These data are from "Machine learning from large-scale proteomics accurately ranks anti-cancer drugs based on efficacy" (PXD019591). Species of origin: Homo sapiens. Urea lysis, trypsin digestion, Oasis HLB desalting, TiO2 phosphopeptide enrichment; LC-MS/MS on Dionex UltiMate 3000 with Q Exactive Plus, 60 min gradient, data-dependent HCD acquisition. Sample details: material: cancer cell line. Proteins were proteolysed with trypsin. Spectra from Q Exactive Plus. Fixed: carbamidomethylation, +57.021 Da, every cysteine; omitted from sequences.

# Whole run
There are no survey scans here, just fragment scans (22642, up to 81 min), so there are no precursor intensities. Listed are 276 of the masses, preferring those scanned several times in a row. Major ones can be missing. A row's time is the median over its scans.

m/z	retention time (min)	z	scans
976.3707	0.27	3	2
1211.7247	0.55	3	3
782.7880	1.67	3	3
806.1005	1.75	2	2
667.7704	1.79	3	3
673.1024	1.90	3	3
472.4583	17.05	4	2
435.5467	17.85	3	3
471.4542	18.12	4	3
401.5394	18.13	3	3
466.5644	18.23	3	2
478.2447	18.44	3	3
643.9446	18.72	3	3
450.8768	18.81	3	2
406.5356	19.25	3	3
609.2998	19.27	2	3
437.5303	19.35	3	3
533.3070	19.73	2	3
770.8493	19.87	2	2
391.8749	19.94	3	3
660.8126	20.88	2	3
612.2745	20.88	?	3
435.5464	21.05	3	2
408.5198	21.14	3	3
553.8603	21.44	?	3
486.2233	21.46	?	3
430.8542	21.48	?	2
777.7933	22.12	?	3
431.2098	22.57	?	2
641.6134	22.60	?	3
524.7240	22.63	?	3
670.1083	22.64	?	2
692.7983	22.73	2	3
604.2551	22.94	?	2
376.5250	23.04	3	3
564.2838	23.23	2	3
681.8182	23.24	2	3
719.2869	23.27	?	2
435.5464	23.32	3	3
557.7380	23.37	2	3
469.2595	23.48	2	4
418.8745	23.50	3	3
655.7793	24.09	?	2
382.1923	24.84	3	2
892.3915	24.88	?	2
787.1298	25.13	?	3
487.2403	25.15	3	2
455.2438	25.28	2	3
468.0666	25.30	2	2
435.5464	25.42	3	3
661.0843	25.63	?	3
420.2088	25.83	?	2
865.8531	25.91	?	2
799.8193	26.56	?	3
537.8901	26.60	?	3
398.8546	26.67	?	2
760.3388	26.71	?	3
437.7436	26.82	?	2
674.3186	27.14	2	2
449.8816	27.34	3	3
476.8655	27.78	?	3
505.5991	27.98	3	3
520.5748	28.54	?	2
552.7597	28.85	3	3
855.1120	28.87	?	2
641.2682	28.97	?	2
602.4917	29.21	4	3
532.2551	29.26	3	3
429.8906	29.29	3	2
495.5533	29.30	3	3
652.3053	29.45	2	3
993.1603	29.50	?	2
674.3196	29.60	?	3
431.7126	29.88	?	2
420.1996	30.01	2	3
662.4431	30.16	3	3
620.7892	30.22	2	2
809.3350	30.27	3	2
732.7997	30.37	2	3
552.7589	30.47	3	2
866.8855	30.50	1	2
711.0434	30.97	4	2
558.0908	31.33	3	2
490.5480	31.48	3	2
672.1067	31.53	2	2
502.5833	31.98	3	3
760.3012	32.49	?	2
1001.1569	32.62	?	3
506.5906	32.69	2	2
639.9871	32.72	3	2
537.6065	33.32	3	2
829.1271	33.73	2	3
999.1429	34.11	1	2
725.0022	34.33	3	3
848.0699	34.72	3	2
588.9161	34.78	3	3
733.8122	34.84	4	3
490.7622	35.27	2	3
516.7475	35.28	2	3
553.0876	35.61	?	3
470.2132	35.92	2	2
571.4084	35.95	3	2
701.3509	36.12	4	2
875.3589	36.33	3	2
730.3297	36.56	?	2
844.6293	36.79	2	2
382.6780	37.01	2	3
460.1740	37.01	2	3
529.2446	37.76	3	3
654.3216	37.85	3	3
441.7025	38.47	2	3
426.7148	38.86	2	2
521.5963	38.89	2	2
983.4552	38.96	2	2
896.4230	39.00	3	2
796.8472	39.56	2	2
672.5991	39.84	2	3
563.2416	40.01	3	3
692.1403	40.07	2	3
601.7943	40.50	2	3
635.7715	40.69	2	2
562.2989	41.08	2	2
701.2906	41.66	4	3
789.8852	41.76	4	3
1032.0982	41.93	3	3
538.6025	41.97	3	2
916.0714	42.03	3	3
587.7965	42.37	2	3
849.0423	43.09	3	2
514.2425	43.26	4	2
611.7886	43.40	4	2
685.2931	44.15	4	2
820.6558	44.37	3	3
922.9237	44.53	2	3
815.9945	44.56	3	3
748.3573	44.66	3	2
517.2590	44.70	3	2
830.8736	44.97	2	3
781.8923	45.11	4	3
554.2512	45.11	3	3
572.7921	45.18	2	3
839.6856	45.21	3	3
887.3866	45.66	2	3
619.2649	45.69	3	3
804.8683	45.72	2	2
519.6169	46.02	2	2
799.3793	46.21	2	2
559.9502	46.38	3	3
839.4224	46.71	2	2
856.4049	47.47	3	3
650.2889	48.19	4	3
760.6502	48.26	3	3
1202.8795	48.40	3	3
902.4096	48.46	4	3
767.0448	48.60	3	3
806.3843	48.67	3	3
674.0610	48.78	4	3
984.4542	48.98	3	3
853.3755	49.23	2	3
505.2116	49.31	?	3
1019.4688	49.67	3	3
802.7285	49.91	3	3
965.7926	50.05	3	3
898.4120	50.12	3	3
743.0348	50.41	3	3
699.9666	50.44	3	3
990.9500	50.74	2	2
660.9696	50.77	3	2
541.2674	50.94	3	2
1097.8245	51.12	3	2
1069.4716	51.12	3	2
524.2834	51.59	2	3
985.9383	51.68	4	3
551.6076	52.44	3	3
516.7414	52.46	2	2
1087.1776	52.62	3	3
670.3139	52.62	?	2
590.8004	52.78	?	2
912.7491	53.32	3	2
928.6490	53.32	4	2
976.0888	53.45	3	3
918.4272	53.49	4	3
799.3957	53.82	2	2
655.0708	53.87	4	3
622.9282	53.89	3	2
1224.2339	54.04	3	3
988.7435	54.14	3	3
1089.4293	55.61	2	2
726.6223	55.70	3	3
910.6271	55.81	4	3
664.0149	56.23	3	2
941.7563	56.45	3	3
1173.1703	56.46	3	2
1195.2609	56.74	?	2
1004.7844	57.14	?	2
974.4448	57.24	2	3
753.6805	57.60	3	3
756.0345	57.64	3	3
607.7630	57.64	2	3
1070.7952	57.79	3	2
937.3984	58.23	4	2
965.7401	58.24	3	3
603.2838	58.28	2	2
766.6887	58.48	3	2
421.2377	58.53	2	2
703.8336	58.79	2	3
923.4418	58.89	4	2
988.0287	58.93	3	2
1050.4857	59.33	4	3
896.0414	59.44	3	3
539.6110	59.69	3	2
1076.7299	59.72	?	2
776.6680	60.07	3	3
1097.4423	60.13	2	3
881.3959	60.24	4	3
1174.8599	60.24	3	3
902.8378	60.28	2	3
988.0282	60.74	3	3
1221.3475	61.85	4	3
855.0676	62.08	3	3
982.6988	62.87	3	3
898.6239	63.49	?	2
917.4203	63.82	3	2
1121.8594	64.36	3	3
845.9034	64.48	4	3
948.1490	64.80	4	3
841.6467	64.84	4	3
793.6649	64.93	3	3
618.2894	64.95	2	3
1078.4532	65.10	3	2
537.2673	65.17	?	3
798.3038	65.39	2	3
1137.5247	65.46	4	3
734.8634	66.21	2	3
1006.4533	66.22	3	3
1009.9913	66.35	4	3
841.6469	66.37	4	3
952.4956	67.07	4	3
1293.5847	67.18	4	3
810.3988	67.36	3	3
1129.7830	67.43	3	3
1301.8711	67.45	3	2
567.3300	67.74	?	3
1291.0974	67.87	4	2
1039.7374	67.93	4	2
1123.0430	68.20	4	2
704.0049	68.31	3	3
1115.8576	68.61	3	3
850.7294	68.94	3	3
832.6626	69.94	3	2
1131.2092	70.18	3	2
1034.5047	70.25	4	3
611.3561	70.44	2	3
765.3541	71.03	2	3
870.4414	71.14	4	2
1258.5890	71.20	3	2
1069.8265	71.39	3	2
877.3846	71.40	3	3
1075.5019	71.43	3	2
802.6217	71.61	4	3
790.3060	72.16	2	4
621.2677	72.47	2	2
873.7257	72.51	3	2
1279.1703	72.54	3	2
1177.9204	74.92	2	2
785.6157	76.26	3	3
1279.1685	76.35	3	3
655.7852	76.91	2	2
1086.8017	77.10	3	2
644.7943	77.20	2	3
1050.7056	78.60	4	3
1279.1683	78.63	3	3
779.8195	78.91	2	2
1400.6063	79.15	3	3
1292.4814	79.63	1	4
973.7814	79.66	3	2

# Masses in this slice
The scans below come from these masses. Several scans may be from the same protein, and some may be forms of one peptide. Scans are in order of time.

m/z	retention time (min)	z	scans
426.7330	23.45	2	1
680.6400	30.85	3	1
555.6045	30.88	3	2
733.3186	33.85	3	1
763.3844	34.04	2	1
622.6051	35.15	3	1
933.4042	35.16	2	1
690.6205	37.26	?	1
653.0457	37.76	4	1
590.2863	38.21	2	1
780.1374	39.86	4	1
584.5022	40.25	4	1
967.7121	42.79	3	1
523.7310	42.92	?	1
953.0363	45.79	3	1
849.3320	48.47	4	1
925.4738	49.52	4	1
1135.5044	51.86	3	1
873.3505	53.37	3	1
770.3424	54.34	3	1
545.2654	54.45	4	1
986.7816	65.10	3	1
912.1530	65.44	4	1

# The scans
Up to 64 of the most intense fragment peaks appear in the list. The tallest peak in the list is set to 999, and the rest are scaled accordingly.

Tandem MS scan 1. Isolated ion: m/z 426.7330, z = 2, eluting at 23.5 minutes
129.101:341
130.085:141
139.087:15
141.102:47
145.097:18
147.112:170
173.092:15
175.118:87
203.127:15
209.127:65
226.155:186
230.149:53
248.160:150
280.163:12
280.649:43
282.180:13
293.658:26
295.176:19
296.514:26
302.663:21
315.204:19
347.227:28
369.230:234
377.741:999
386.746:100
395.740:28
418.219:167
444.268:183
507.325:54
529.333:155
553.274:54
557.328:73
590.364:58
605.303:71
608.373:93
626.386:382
Interpreted peaks: 147.112 = y1 | 248.160 = y2 | 347.227 = y3 | 226.155 = b2 | 605.303 = b5 | 129.101 = y1-H2O | 130.085 = y1-NH3 | 230.149 = y2-H2O | 529.333 = y5-H3PO4 | 626.386 = y6-H3PO4 | 209.127 = b2-NH3 | 295.176 = b3-H3PO4 | 507.325 = b5-H3PO4 | 608.373 = b6-H3PO4 | 377.741 = prec-H3PO4^2 | 418.219 = prec-NH3^2
Leading candidate: KPS[Phospho]IVTK
Confidence: almost certain
Alternatives: none
Protein: Transcriptional regulator ATRX (ATRX, P46100)

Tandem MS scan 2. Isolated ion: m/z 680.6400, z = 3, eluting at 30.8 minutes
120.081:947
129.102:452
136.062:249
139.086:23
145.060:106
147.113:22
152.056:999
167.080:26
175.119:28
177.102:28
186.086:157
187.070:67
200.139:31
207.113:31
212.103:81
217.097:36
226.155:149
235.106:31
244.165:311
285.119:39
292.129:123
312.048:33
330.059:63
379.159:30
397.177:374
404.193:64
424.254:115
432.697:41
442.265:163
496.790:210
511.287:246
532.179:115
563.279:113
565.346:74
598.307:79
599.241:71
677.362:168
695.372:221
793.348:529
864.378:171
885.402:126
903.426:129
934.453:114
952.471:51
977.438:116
Interpreted peaks: 147.113 = y1 | 244.165 = y2 | 442.265 = y4 | 793.348 = y7 | 397.177 = y7^2 | 864.378 = y8 | 432.697 = y8^2 | 145.060 = b2 | 292.129 = b3 | 379.159 = b4 | 903.426 = b9 | 129.102 = y1-H2O | 226.155 = y2-H2O | 424.254 = y4-H2O | 511.287 = y5-H3PO4 | 695.372 = y7-H3PO4 | 952.471 = y10-H3PO4 | 187.070 = internal-GE | 200.139 = internal-AK | 207.113 = internal-FS-CO | 212.103 = internal-PN | 217.097 = internal-FS-H2O | 235.106 = internal-FS | 599.241 = internal-PNNSGE | 120.081 = Imm-F
Leading candidate: SGFSAKPNNSGEAPSS[Phospho]PTPK
Confidence: highly likely
Alternatives: none
Protein: DNA ligase 3 (LIG3, P49916)

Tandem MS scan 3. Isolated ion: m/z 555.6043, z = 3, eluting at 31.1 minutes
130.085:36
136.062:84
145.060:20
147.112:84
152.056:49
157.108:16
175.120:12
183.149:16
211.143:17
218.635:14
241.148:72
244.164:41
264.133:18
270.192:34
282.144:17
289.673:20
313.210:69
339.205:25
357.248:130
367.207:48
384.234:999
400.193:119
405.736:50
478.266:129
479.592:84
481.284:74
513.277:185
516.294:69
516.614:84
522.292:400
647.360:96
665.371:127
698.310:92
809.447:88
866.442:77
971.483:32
Interpreted peaks: 147.112 = y1 | 357.248 = y3 | 698.310 = y6 | 270.192 = b2 | 384.234 = b3 | 481.284 = b4 | 241.148 = b4^2 | 289.673 = b5^2 | 665.371 = b6 | 866.442 = b9 | 130.085 = y1-NH3 | 367.207 = b3-NH3 | 647.360 = b6-H2O | 145.060 = internal-SG | 183.149 = internal-PI-CO | 211.143 = internal-PI | 264.133 = internal-PPS-H2O | 282.144 = internal-PPS
Leading candidate: RINPPSSGGTSSS[Phospho]PIK
Confidence: more likely than not
Alternatives: RINPPSSGGTS[Phospho]SSPIK, less likely; RINPPSSGGTSS[Phospho]SPIK, less likely
Protein: POU domain, class 2, transcription factor 1 (POU2F1, P14859)

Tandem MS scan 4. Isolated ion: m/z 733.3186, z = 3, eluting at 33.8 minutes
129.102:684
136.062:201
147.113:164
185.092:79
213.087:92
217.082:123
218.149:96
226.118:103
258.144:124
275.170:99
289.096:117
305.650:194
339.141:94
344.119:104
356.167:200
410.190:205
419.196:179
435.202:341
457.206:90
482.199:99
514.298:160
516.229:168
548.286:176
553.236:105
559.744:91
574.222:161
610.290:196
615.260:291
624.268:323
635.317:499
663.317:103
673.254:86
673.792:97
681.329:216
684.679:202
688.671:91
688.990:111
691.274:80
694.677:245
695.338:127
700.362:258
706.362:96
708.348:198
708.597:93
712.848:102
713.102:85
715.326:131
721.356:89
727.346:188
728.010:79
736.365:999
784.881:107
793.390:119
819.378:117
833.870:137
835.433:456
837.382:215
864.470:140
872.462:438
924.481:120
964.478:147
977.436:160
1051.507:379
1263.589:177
Interpreted peaks: 147.113 = y1 | 275.170 = y2 | 435.202 = y3 | 548.286 = y4 | 635.317 = y5 | 736.365 = y6 | 835.433 = y7 | 964.478 = y8 | 1051.507 = y9 | 1263.589 = y11 | 610.290 = b6 | 305.650 = b6^2 | 681.329 = b7 | 574.222 = b11^2 | 129.102 = y1-H2O | 258.144 = y2-NH3 | 663.317 = b7-H2O | 837.382 = b9-H3PO4 | 419.196 = b9-H3PO4^2 | 673.254 = b13-H2O^2 | 977.436 = b19-H3PO4^2 | 185.092 = internal-PD-CO | 213.087 = internal-PD | 217.082 = internal-SE | 289.096 = internal-CQ
Leading candidate: KSEAGHASS[Phospho]PDSEVTSLCQK
Confidence: highly likely
Alternatives: KSEAGHAS[Phospho]SPDSEVTSLCQK, less likely
Protein: Zinc finger CCHC domain-containing protein 8 (ZCCHC8, Q6NZY4)

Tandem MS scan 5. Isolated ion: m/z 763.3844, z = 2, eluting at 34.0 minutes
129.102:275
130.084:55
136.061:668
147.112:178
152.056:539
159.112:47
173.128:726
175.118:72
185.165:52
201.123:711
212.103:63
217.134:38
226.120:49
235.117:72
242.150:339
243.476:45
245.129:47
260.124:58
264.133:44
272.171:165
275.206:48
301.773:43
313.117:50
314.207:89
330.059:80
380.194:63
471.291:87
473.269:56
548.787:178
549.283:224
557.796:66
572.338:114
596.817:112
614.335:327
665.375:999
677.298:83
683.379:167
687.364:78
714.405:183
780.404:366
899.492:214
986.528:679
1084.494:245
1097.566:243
Interpreted peaks: 147.112 = y1 | 275.206 = y2 | 1084.494 = y9 | 201.123 = b2 | 314.207 = b3 | 129.102 = y1-H2O | 130.084 = y1-NH3 | 572.338 = y5-H3PO4 | 899.492 = y8-H3PO4 | 986.528 = y9-H3PO4 | 557.796 = y10-H3PO4^2 | 614.335 = y11-H3PO4^2 | 173.128 = a2 | 714.405 = prec-H3PO4^2 | 242.150 = internal-IQ
Leading candidate: SIIQSAQQDS[Phospho]IKK
Confidence: almost certain
Alternatives: none
Protein: Stalled ribosome sensor GCN1 (GCN1, Q92616)

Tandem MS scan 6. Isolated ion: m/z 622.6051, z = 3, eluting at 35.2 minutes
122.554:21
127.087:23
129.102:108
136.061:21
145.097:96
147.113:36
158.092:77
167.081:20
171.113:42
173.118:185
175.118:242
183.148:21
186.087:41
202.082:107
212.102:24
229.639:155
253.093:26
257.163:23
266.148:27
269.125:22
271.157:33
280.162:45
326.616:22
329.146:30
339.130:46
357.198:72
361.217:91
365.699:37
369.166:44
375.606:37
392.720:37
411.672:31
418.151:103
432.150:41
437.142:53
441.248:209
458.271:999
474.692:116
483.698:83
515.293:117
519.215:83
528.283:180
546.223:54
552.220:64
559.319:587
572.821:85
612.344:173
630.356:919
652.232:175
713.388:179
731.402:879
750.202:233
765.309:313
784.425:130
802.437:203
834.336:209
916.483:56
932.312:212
Interpreted peaks: 175.118 = y1 | 361.217 = y3 | 458.271 = y4 | 229.639 = y4^2 | 559.319 = y5 | 280.162 = y5^2 | 630.356 = y6 | 731.402 = y7 | 802.437 = y8 | 916.483 = y9 | 750.202 = b6 | 375.606 = b6^2 | 432.150 = b7^2 | 158.092 = y1-NH3 | 257.163 = y2-NH3 | 441.248 = y4-NH3 | 271.157 = y5-H2O^2 | 612.344 = y6-H2O | 713.388 = y7-H2O | 357.198 = y7-H2O^2 | 784.425 = y8-H2O | 392.720 = y8-H2O^2 | 652.232 = b6-H3PO4 | 326.616 = b6-H3PO4^2 | 765.309 = b7-H3PO4 | 932.312 = b8-H2O | 483.698 = b9-H3PO4^2 | 519.215 = b10-H3PO4^2 | 186.087 = internal-NA | 202.082 = internal-SN | 253.093 = internal-HD
Leading candidate: S[Phospho]QSHDDLSNATATPSVR
Confidence: about even
Alternatives: SQS[Phospho]HDDLSNATATPSVR, about even
Protein: Phospholipid transfer protein C2CD2L (C2CD2L, O14523)

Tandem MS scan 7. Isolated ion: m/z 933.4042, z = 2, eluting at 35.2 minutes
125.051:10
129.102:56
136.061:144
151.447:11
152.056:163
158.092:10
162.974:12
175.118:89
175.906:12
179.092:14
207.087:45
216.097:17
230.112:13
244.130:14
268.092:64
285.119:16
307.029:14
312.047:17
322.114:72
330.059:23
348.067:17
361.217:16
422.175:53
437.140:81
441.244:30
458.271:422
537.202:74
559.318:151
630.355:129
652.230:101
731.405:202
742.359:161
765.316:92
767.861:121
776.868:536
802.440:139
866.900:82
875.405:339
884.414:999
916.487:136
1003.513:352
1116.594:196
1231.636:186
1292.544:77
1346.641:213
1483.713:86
Interpreted peaks: 175.118 = y1 | 361.217 = y3 | 458.271 = y4 | 559.318 = y5 | 630.355 = y6 | 731.405 = y7 | 802.440 = y8 | 916.487 = y9 | 1003.513 = y10 | 1116.594 = y11 | 1231.636 = y12 | 1346.641 = y13 | 1483.713 = y14 | 742.359 = y14^2 | 216.097 = b2 | 158.092 = y1-NH3 | 441.244 = y4-NH3 | 776.868 = y15-H3PO4^2 | 285.119 = b3-H3PO4 | 422.175 = b4-H3PO4 | 537.202 = b5-H3PO4 | 652.230 = b6-H3PO4 | 765.316 = b7-H3PO4 | 884.414 = prec-H3PO4^2 | 244.130 = internal-ATA
Leading candidate: SQS[Phospho]HDDLSNATATPSVR
Confidence: almost certain
Alternatives: none
Protein: Phospholipid transfer protein C2CD2L (C2CD2L, O14523)

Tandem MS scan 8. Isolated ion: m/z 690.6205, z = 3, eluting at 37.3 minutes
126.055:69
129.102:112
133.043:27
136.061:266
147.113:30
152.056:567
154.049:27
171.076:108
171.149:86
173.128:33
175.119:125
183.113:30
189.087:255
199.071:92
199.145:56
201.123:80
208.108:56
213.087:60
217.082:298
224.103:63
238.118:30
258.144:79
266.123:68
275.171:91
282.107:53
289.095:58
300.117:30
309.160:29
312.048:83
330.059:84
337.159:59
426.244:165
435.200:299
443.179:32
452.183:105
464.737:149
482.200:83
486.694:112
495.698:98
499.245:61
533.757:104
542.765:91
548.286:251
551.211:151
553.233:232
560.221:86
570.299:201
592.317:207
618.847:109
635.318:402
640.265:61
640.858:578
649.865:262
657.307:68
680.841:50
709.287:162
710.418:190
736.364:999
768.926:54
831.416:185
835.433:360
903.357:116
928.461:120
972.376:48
Compared with scan 4, the neutral mass is about 128.09 Da lighter. The peaks in common include that scan's y1, y2, y3, y4, y5, y6 and y7. Shifted by that mass: that scan's b6 to 482.200 (b5 here), b7 to 553.233 (b6 here).
Interpreted peaks: 147.113 = y1 | 275.171 = y2 | 435.200 = y3 | 548.286 = y4 | 635.318 = y5 | 736.364 = y6 | 835.433 = y7 | 217.082 = b2 | 482.200 = b5 | 553.233 = b6 | 640.265 = b7 | 129.102 = y1-H2O | 258.144 = y2-NH3 | 309.160 = y5-H2O^2 | 199.071 = b2-H2O | 709.287 = b8-H3PO4 | 189.087 = a2 | 173.128 = internal-VT-CO | 183.113 = internal-VT-H2O | 201.123 = internal-VT | 213.087 = internal-PD | 266.123 = internal-AGH | 282.107 = internal-PDS-H2O | 289.095 = internal-CQ | 300.117 = internal-PDS | 337.159 = internal-AGHA | 133.043 = Imm-C(cam)
Leading candidate: SEAGHASS[Phospho]PDSEVTSLCQK
Confidence: highly likely
Alternatives: SEAGHASSPDS[Phospho]EVTSLCQK, less likely
Protein: Zinc finger CCHC domain-containing protein 8 (ZCCHC8, Q6NZY4)

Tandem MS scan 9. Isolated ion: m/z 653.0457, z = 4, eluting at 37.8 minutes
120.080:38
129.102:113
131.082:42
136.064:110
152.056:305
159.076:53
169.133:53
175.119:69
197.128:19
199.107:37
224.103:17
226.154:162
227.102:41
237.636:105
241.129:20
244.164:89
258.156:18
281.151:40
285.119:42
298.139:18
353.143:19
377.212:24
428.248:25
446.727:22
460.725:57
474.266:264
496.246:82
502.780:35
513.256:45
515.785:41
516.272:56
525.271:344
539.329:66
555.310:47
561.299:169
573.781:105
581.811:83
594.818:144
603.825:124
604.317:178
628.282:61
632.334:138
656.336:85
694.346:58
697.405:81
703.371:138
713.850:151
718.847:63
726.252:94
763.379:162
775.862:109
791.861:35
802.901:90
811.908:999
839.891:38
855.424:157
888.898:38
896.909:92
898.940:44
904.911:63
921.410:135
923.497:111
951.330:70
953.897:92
Interpreted peaks: 175.119 = y1 | 377.212 = y3 | 474.266 = y4 | 237.636 = y4^2 | 561.299 = y5 | 281.151 = y5^2 | 632.334 = y6 | 703.371 = y7 | 656.336 = y12^2 | 713.850 = y13^2 | 763.379 = y14^2 | 811.908 = y15^2 | 855.424 = y16^2 | 898.940 = y17^2 | 258.156 = b2 | 726.252 = b5 | 953.897 = b16^2 | 802.901 = y15-H2O^2 | 241.129 = b2-NH3 | 513.256 = b4-H3PO4 | 628.282 = b5-H3PO4 | 791.861 = b14-H3PO4^2 | 904.911 = b16-H3PO4^2 | 131.082 = internal-AS-CO | 159.076 = internal-AS | 169.133 = internal-PV-CO | 197.128 = internal-PV | 199.107 = internal-PT | 227.102 = internal-PE | 298.139 = internal-PEA | 694.346 = internal-PVDRPE
Leading candidate: TRS[Phospho]WDSSSPVDRPEPEAASPTTR
Confidence: highly likely
Alternatives: none
Protein: Zinc finger C3HC-type protein 1 (ZC3HC1, Q86WB0)

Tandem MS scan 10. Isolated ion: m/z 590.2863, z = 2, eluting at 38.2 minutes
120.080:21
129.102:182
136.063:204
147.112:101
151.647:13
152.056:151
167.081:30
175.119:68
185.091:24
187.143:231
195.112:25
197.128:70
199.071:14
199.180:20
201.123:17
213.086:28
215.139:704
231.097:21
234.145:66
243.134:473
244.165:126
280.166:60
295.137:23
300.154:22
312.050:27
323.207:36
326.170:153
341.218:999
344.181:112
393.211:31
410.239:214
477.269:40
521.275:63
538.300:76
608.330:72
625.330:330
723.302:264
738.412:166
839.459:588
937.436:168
Interpreted peaks: 147.112 = y1 | 244.165 = y2 | 341.218 = y3 | 723.302 = y6 | 937.436 = y8 | 243.134 = b2 | 344.181 = b3 | 129.102 = y1-H2O | 323.207 = y3-H2O | 410.239 = y4-H3PO4 | 538.300 = y5-H3PO4 | 625.330 = y6-H3PO4 | 738.412 = y7-H3PO4 | 839.459 = y8-H3PO4 | 326.170 = b3-H2O | 215.139 = a2 | 195.112 = internal-PP | 201.123 = internal-LS | 213.086 = internal-ET-H2O | 231.097 = internal-ET
Leading candidate: LETLSQS[Phospho]PPK
Confidence: almost certain
Alternatives: none
Protein: Poly(rC)-binding protein 2 (PCBP2, Q15366)

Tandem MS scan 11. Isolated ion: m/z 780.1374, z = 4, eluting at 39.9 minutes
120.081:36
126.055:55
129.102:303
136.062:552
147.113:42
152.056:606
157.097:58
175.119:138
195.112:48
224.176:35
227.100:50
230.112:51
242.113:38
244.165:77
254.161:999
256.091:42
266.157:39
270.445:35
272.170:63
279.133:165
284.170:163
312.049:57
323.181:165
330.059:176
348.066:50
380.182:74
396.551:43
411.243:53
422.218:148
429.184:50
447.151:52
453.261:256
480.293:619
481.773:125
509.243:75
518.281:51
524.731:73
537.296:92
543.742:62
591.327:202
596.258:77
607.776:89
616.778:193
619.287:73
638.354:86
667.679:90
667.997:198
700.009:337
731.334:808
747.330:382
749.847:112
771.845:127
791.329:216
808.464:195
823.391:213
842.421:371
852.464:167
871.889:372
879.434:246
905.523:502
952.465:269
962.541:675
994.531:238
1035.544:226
Interpreted peaks: 147.113 = y1 | 284.170 = y2 | 480.293 = y4 | 808.464 = y7 | 905.523 = y8 | 453.261 = y8^2 | 962.541 = y9 | 481.773 = y9^2 | 1035.544 = y20^2 | 254.161 = b2 | 791.329 = b6 | 524.731 = b8^2 | 616.778 = b10^2 | 871.889 = b15^2 | 619.287 = b16^3 | 129.102 = y1-H2O | 591.327 = y5-NH3 | 537.296 = y10-NH3^2 | 323.181 = b3-H3PO4 | 242.113 = b4-H3PO4^2 | 607.776 = b10-H2O^2 | 879.434 = b16-H3PO4^2 | 227.100 = internal-EP
Leading candidate: RPS[Phospho]CPLKEPSPQNGNITAQGPSIQPVHK
Confidence: almost certain
Alternatives: none
Protein: Ras association domain-containing protein 4 (RASSF4, Q9H2L5)

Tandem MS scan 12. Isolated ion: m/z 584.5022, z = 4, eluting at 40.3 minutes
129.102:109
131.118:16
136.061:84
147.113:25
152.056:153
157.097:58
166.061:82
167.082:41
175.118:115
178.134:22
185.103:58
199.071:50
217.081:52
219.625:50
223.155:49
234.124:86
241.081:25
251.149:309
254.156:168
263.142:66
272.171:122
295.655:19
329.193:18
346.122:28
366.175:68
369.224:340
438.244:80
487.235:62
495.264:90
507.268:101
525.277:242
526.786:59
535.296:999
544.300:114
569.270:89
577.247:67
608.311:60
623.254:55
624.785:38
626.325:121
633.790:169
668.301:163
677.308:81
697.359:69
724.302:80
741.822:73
Interpreted peaks: 175.118 = y1 | 272.171 = y2 | 369.224 = y3 | 623.254 = y5 | 724.302 = y6 | 251.149 = b2 | 366.175 = b3 | 626.325 = b5 | 697.359 = b6 | 569.270 = b10^2 | 633.790 = b11^2 | 677.308 = b12^2 | 741.822 = b13^2 | 438.244 = y4-H3PO4 | 219.625 = y4-H3PO4^2 | 525.277 = y5-H3PO4 | 263.142 = y5-H3PO4^2 | 608.311 = b5-H2O | 624.785 = b11-H2O^2 | 668.301 = b12-H2O^2 | 223.155 = a2 | 199.071 = internal-SE-H2O | 217.081 = internal-SE | 346.122 = internal-SEE
Leading candidate: LHDFLAHSSEESEETSS[Phospho]PPR
Confidence: almost certain
Alternatives: none
Protein: Transcriptional regulator ATRX (ATRX, P46100)

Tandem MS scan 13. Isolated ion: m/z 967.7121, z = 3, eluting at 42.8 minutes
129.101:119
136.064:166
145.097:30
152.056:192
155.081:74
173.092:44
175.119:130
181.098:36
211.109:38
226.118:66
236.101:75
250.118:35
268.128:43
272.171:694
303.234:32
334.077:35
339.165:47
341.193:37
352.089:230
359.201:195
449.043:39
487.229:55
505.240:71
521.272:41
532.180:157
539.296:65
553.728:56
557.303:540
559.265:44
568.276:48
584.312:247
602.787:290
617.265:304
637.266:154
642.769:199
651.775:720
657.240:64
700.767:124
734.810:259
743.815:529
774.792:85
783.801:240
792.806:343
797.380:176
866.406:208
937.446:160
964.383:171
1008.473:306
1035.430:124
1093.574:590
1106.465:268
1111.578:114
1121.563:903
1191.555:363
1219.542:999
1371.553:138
Interpreted peaks: 175.119 = y1 | 272.171 = y2 | 359.201 = y3 | 557.303 = y5 | 173.092 = b2 | 584.312 = b6 | 1106.465 = b11 | 553.728 = b11^2 | 1219.542 = b12 | 341.193 = y3-H2O | 539.296 = y5-H2O | 797.380 = y9-H3PO4 | 964.383 = y10-H2O | 1035.430 = y11-H2O | 617.265 = y13-H3PO4^2 | 657.240 = y13-H2O^2 | 700.767 = y14-H3PO4^2 | 792.806 = y16-H3PO4^2 | 155.081 = b2-H2O | 226.118 = b3-H2O | 1008.473 = b11-H3PO4 | 1121.563 = b12-H3PO4 | 145.097 = a2 | 1191.555 = a12 | 334.077 = internal-PS[Phospho]S-H2O | 352.089 = internal-PS[Phospho]S
Leading candidate: ATASPRPS[Phospho]SGNIPSS[Phospho]PT[Phospho]ASGGGS[Phospho]PTSPR
Confidence: more likely than not
Alternatives: ATASPRPS[Phospho]SGNIPS[Phospho]SPT[Phospho]ASGGGS[Phospho]PTSPR, less likely
Protein: Bridging integrator 2 (BIN2, Q9UBW5), if the peptide is right

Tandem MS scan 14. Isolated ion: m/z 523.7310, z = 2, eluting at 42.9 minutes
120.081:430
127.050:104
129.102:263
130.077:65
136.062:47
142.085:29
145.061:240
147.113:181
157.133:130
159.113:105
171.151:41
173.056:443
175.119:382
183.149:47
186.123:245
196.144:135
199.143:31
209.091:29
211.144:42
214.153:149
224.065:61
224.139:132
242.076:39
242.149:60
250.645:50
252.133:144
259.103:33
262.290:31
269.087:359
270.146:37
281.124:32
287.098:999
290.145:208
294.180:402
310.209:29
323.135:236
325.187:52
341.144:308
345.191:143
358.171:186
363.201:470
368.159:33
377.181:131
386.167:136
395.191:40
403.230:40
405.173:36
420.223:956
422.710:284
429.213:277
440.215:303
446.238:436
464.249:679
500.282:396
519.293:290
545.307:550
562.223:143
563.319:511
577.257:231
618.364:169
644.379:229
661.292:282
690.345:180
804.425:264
Interpreted peaks: 147.113 = y1 | 294.180 = y2 | 562.223 = y4 | 661.292 = y5 | 173.056 = b2 | 287.098 = b3 | 386.167 = b4 | 129.102 = y1-H2O | 363.201 = y3-H3PO4 | 464.249 = y4-H3PO4 | 563.319 = y5-H3PO4 | 269.087 = b3-H2O | 368.159 = b4-H2O | 145.061 = a2 | 259.103 = a3 | 358.171 = a4 | 120.081 = Imm-F
Leading candidate: DGNVVTS[Phospho]FK
Confidence: highly likely
Alternatives: none
Protein: Histone deacetylase 9 (HDAC9, Q9UKV0)

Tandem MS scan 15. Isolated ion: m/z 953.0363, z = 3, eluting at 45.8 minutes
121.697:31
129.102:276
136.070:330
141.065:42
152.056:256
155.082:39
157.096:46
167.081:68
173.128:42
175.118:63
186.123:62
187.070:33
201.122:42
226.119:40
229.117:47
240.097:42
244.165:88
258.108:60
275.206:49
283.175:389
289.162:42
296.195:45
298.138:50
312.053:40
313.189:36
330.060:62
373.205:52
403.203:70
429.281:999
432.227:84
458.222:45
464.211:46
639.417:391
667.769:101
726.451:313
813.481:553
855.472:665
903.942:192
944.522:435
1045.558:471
Interpreted peaks: 275.206 = y2 | 429.281 = y4 | 639.417 = y6 | 726.451 = y7 | 813.481 = y8 | 944.522 = y9 | 1045.558 = y10 | 229.117 = b2 | 129.102 = y1-H2O | 298.138 = b3-H3PO4 | 201.122 = a2 | 155.082 = internal-PG | 186.123 = internal-GK | 283.175 = internal-PGK
Leading candidate: LDS[Phospho]SEMDHS[Phospho]ENEDYTMSSPLPGKK
Confidence: about even
Alternatives: LDS[Phospho]S[Phospho]EMDHSENEDYTMSSPLPGKK, less likely; LDSS[Phospho]EMDHS[Phospho]ENEDYTMSSPLPGKK, less likely
Protein: Sister chromatid cohesion protein PDS5 homolog B (PDS5B, Q9NTI5)

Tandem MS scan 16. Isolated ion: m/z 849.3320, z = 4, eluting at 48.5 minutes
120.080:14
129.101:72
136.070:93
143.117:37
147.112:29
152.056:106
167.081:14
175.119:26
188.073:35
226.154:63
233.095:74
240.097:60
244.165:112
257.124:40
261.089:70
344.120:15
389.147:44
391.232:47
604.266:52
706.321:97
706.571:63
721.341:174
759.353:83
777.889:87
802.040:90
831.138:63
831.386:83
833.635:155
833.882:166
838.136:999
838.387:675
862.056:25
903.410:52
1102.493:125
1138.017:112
Interpreted peaks: 147.112 = y1 | 244.165 = y2 | 391.232 = y3 | 721.341 = y11^2 | 777.889 = y12^2 | 261.089 = b2 | 389.147 = b3 | 129.101 = y1-H2O | 226.154 = y2-H2O | 233.095 = a2 | 120.080 = Imm-F
Leading candidate: MEQQYES[Phospho]S[Phospho]S[Phospho]DGTEKLPEREEICHFPK
Confidence: less likely
Alternatives: MEQQY[Phospho]ESS[Phospho]S[Phospho]DGTEKLPEREEICHFPK, less likely; MEQQY[Phospho]ES[Phospho]SS[Phospho]DGTEKLPEREEICHFPK, less likely; MEQQY[Phospho]ES[Phospho]S[Phospho]SDGTEKLPEREEICHFPK, less likely
Protein: Transcriptional regulator ATRX (ATRX, P46100), if the peptide is right

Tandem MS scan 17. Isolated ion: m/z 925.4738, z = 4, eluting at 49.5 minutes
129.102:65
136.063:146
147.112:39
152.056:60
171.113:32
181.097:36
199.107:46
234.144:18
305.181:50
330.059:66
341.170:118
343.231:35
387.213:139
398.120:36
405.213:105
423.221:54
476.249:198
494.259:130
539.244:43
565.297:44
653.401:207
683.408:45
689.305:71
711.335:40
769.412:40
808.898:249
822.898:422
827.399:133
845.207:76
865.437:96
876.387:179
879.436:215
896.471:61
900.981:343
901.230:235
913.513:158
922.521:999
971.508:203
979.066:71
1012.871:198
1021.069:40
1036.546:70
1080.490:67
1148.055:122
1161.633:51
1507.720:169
Interpreted peaks: 147.112 = y1 | 234.144 = y2 | 305.181 = y3 | 971.508 = y17^2 | 423.221 = b4 | 494.259 = b5 | 565.297 = b6 | 1507.720 = b15 | 822.898 = b16^2 | 879.436 = b17^2 | 129.102 = y1-H2O | 683.408 = y7-H3PO4 | 653.401 = y12-H3PO4^2 | 922.521 = y17-H3PO4^2 | 979.066 = y18-H3PO4^2 | 405.213 = b4-H2O | 476.249 = b5-H2O | 900.981 = prec-H3PO4^4 | 171.113 = internal-VA | 181.097 = internal-PT-H2O | 199.107 = internal-PT | 539.244 = internal-PTPQD | 901.230 = prec-H3PO4^4+i
Leading candidate: [Gln->pyro-Glu]-QLPTAAPDKTEVTGDHIPTPQDLPQRKPS[Phospho]LVASK
Confidence: highly likely
Alternatives: none
Protein: cAMP-regulated phosphoprotein 19 (ARPP19, P56211)

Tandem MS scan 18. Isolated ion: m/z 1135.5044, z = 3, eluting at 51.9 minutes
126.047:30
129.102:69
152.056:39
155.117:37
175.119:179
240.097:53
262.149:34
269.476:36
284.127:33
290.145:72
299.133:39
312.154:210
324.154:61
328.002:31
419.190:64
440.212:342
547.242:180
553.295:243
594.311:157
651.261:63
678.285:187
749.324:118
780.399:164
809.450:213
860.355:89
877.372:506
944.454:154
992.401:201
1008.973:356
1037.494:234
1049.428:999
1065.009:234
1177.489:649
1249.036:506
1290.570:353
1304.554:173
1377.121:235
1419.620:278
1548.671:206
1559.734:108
Interpreted peaks: 175.119 = y1 | 290.145 = y2 | 419.190 = y3 | 547.242 = y4 | 678.285 = y5 | 749.324 = y6 | 877.372 = y7 | 992.401 = y8 | 1049.428 = y9 | 1177.489 = y10 | 1290.570 = y11 | 1419.620 = y12 | 1548.671 = y13 | 860.355 = y7-NH3 | 1304.554 = y23-H2O^2 | 312.154 = b3-H3PO4 | 440.212 = b4-H3PO4 | 553.295 = b5-H3PO4 | 809.450 = b7-H3PO4 | 594.311 = b11-H3PO4^2 | 944.454 = b17-H3PO4^2 | 1008.973 = b18-H3PO4^2
Leading candidate: S[Phospho]IEQLKQPGSHLEEAEEELQGDQAMQEDR
Confidence: almost certain
Alternatives: none
Protein: Histone deacetylase 9 (HDAC9, Q9UKV0)

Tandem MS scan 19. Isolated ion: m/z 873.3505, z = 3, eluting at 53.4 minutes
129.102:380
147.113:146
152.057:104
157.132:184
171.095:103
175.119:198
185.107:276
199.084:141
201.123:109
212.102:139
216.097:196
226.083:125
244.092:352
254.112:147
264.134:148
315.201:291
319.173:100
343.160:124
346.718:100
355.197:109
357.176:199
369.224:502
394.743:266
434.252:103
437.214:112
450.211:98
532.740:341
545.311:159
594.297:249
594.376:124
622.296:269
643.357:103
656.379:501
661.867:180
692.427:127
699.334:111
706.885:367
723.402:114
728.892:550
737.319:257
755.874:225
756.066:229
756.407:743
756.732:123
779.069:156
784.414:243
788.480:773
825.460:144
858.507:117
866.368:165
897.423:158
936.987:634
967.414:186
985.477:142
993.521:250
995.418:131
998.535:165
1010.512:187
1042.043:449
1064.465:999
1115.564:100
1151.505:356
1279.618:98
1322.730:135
Interpreted peaks: 175.119 = y1 | 319.173 = y3 | 450.211 = y4 | 622.296 = y6 | 737.319 = y7 | 866.368 = y8 | 967.414 = y9 | 1064.465 = y10 | 532.740 = y10^2 | 1151.505 = y11 | 201.123 = b2 | 995.418 = b9-H3PO4
Leading candidate: SLS[Phospho]KSDS[Phospho]DLLTCSPTEDATMGSR
Confidence: less likely
Alternatives: SLSKS[Phospho]DS[Phospho]DLLTCSPTEDATMGSR, less likely; SLS[Phospho]KS[Phospho]DSDLLTCSPTEDATMGSR, less likely; S[Phospho]LSKSDS[Phospho]DLLTCSPTEDATMGSR, less likely
Protein: Ankyrin repeat and SAM domain-containing protein 1A (ANKS1A, Q92625)

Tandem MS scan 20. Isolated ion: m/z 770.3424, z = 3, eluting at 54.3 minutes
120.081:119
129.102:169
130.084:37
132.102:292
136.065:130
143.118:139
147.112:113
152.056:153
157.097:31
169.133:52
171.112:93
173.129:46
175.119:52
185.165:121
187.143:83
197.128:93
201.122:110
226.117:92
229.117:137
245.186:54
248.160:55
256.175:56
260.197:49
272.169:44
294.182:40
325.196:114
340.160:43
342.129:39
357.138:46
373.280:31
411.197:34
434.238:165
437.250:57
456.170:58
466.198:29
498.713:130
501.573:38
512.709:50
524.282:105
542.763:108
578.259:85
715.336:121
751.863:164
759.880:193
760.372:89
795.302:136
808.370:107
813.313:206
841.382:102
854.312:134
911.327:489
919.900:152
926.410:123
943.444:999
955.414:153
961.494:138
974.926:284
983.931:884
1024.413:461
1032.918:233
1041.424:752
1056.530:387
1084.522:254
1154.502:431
Interpreted peaks: 132.102 = y1 | 245.186 = y2 | 578.259 = y11^2 | 256.175 = b2 | 813.313 = b7 | 1041.424 = b9 | 1154.502 = b10 | 1032.918 = b19^2 | 120.081 = b2-NH3^2 | 325.196 = b3-H3PO4 | 715.336 = b7-H3PO4 | 795.302 = b7-H2O | 943.444 = b9-H3PO4 | 1056.530 = b10-H3PO4 | 919.900 = b17-H3PO4^2 | 955.414 = b18-H3PO4^2 | 983.931 = b19-H3PO4^2 | 143.118 = internal-GL-CO | 171.112 = internal-GL | 201.122 = internal-LD-CO | 229.117 = internal-LD | 357.138 = internal-PSGD
Leading candidate: RVS[Phospho]SSSELDLPSGDHCEAGLL
Confidence: about even
Alternatives: RVSSS[Phospho]SELDLPSGDHCEAGLL, less likely; RVSS[Phospho]SSELDLPSGDHCEAGLL, less likely; RVSSSS[Phospho]ELDLPSGDHCEAGLL, less likely
Protein: Unconventional myosin-XVIIIa (MYO18A, Q92614)

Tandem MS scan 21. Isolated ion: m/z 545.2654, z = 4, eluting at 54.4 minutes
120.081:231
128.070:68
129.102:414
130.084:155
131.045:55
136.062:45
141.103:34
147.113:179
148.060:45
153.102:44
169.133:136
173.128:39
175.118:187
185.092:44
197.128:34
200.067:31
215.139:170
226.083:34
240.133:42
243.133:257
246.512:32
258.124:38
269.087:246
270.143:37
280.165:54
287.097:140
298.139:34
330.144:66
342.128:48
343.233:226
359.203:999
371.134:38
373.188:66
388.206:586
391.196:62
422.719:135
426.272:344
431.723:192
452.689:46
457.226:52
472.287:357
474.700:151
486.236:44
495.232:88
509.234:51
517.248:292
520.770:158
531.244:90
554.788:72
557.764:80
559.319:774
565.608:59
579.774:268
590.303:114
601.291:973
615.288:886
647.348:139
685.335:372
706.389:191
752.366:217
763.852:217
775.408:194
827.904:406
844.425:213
Interpreted peaks: 147.113 = y1 | 343.233 = y3 | 391.196 = y6^2 | 373.188 = y10^3 | 827.904 = b16^2 | 129.102 = y1-H2O | 130.084 = y1-NH3 | 426.272 = y4-H3PO4 | 520.770 = prec-H3PO4^4
Leading candidate: S[Phospho]ETAPLAPTIPAPAEKT[Phospho]PVK
Confidence: about even
Alternatives: SETAPLAPT[Phospho]IPAPAEKT[Phospho]PVK, less likely; SET[Phospho]APLAPTIPAPAEKT[Phospho]PVK, less likely
Protein: Histone H1.3 (H1-3, P16402), if the peptide is right

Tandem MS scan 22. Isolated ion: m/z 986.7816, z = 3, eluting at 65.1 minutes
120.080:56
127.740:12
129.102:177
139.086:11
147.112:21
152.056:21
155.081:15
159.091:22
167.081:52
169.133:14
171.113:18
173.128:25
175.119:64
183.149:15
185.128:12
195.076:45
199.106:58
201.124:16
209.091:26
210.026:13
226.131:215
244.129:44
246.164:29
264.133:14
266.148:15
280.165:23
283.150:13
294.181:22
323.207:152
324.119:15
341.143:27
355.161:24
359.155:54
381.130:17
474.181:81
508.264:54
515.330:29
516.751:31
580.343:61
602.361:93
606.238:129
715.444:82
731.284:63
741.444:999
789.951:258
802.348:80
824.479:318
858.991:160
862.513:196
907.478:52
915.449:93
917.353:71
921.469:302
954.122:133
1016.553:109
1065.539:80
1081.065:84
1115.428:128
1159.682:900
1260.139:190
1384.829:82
Interpreted peaks: 175.119 = y1 | 515.330 = y5 | 602.361 = y6 | 715.444 = y7 | 862.513 = y8 | 1159.682 = y11 | 580.343 = y11^2 | 1384.829 = y13 | 741.444 = y14^2 | 244.129 = b2 | 359.155 = b3 | 474.181 = b4 | 731.284 = b6 | 917.353 = b7 | 824.479 = y16-H3PO4^2 | 1065.539 = y19-H3PO4^2 | 341.143 = b3-H2O | 1115.428 = b9-H3PO4 | 954.122 = prec-H3PO4^3 | 171.113 = internal-PT-CO | 173.128 = internal-TV-CO | 185.128 = internal-IA | 199.106 = internal-PT | 201.124 = internal-TV | 323.207 = internal-PPK | 120.080 = Imm-F | 159.091 = Imm-W
Leading candidate: DKDDQEWES[Phospho]PS[Phospho]PPKPTVFISGVIAR
Confidence: almost certain
Alternatives: none
Protein: Death-associated protein 1 (DAP, P51397)

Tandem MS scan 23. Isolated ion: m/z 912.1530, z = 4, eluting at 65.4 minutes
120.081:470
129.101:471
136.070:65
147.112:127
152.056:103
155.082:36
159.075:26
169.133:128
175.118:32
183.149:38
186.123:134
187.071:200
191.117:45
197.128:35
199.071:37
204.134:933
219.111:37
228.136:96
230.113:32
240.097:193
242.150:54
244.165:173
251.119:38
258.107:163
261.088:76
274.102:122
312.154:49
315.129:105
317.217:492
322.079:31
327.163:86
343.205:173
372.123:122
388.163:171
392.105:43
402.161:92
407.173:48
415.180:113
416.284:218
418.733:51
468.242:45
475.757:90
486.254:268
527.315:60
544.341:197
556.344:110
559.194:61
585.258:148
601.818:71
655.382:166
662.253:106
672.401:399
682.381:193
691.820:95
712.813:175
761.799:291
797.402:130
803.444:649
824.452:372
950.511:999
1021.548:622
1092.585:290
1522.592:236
Interpreted peaks: 147.112 = y1 | 204.134 = y2 | 317.217 = y3 | 416.284 = y4 | 544.341 = y5 | 672.401 = y6 | 803.444 = y7 | 950.511 = y8 | 475.757 = y8^2 | 1021.548 = y9 | 1092.585 = y10 | 486.254 = b4 | 682.381 = b6 | 797.402 = b7 | 662.253 = b11^2 | 1522.592 = b13 | 761.799 = b13^2 | 129.101 = y1-H2O | 186.123 = y2-H2O | 527.315 = y5-NH3 | 655.382 = y6-NH3 | 468.242 = b4-H2O | 712.813 = b13-H3PO4^2 | 159.075 = internal-DA-CO | 169.133 = internal-PV-CO | 187.071 = internal-DA | 191.117 = internal-AF-CO | 197.128 = internal-PV | 219.111 = internal-AF | 230.113 = internal-QE-CO | 240.097 = internal-QE-H2O | 242.150 = internal-QI | 258.107 = internal-QE | 261.088 = internal-EM | 274.102 = internal-ESG | 312.154 = internal-PVD | 315.129 = internal-DAQ | 388.163 = internal-MQQ | 402.161 = internal-SGEQ | 407.173 = internal-FMQ | 120.081 = Imm-F
Leading candidate: VKEEPVDS[Phospho]DEDAQIQEMESGEQAAFMQQVIGK
Confidence: highly likely
Alternatives: none
Protein: a variant or close relative of Histone deacetylase 9 (HDAC9, Q9UKV0)

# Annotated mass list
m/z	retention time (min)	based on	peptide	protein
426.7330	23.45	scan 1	KPS[Phospho]IVTK	ATRX
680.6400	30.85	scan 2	SGFSAKPNNSGEAPSS[Phospho]PTPK	LIG3
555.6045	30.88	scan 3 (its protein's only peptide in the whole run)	RINPPSSGGTSSS[Phospho]PIK (site uncertain)	POU2F1 (rests on one peptide)
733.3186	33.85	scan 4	KSEAGHASS[Phospho]PDSEVTSLCQK (site uncertain)	ZCCHC8
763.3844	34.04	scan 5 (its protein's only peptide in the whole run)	SIIQSAQQDS[Phospho]IKK	GCN1 (rests on one peptide)
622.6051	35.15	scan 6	S[Phospho]QSHDDLSNATATPSVR (site uncertain)	C2CD2L
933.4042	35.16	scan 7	SQS[Phospho]HDDLSNATATPSVR	C2CD2L
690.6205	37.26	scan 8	SEAGHASS[Phospho]PDSEVTSLCQK (site uncertain)	ZCCHC8
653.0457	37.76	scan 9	TRS[Phospho]WDSSSPVDRPEPEAASPTTR	ZC3HC1
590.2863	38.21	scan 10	LETLSQS[Phospho]PPK	PCBP2
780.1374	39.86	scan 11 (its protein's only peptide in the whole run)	RPS[Phospho]CPLKEPSPQNGNITAQGPSIQPVHK	RASSF4 (rests on one peptide)
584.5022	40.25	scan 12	LHDFLAHSSEESEETSS[Phospho]PPR	ATRX
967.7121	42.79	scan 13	ATASPRPS[Phospho]SGNIPSS[Phospho]PT[Phospho]ASGGGS[Phospho]PTSPR (uncertain)	BIN2, if the peptide is right
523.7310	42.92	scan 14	DGNVVTS[Phospho]FK	HDAC9
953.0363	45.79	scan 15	LDS[Phospho]SEMDHS[Phospho]ENEDYTMSSPLPGKK (site uncertain)	PDS5B
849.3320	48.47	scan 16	MEQQYES[Phospho]S[Phospho]S[Phospho]DGTEKLPEREEICHFPK (only a guess)	ATRX, if the peptide is right
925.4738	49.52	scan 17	[Gln->pyro-Glu]-QLPTAAPDKTEVTGDHIPTPQDLPQRKPS[Phospho]LVASK	ARPP19
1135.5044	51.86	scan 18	S[Phospho]IEQLKQPGSHLEEAEEELQGDQAMQEDR	HDAC9
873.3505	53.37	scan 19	SLS[Phospho]KSDS[Phospho]DLLTCSPTEDATMGSR (site uncertain)	ANKS1A
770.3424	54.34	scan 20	RVS[Phospho]SSSELDLPSGDHCEAGLL (site uncertain)	MYO18A
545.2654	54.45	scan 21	S[Phospho]ETAPLAPTIPAPAEKT[Phospho]PVK (only a guess)	H1-3, if the peptide is right
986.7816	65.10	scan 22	DKDDQEWES[Phospho]PS[Phospho]PPKPTVFISGVIAR	DAP
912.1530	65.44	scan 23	VKEEPVDS[Phospho]DEDAQIQEMESGEQAAFMQQVIGK	a variant or close relative of HDAC9

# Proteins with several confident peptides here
- Scans 1 and 12: 2 peptides of Transcriptional regulator ATRX (ATRX, P46100). These scans cover residues 18-37 and 82-88 of its 2492 residues. Scan 16 may belong here too.
- Scans 4 and 8: 2 peptides of Zinc finger CCHC domain-containing protein 8 (ZCCHC8, Q6NZY4). These scans cover residues 590-609 of its 707 residues.
- Scans 14, 18 and 23: 3 peptides of Histone deacetylase 9 (HDAC9, Q9UKV0) or of its close relatives.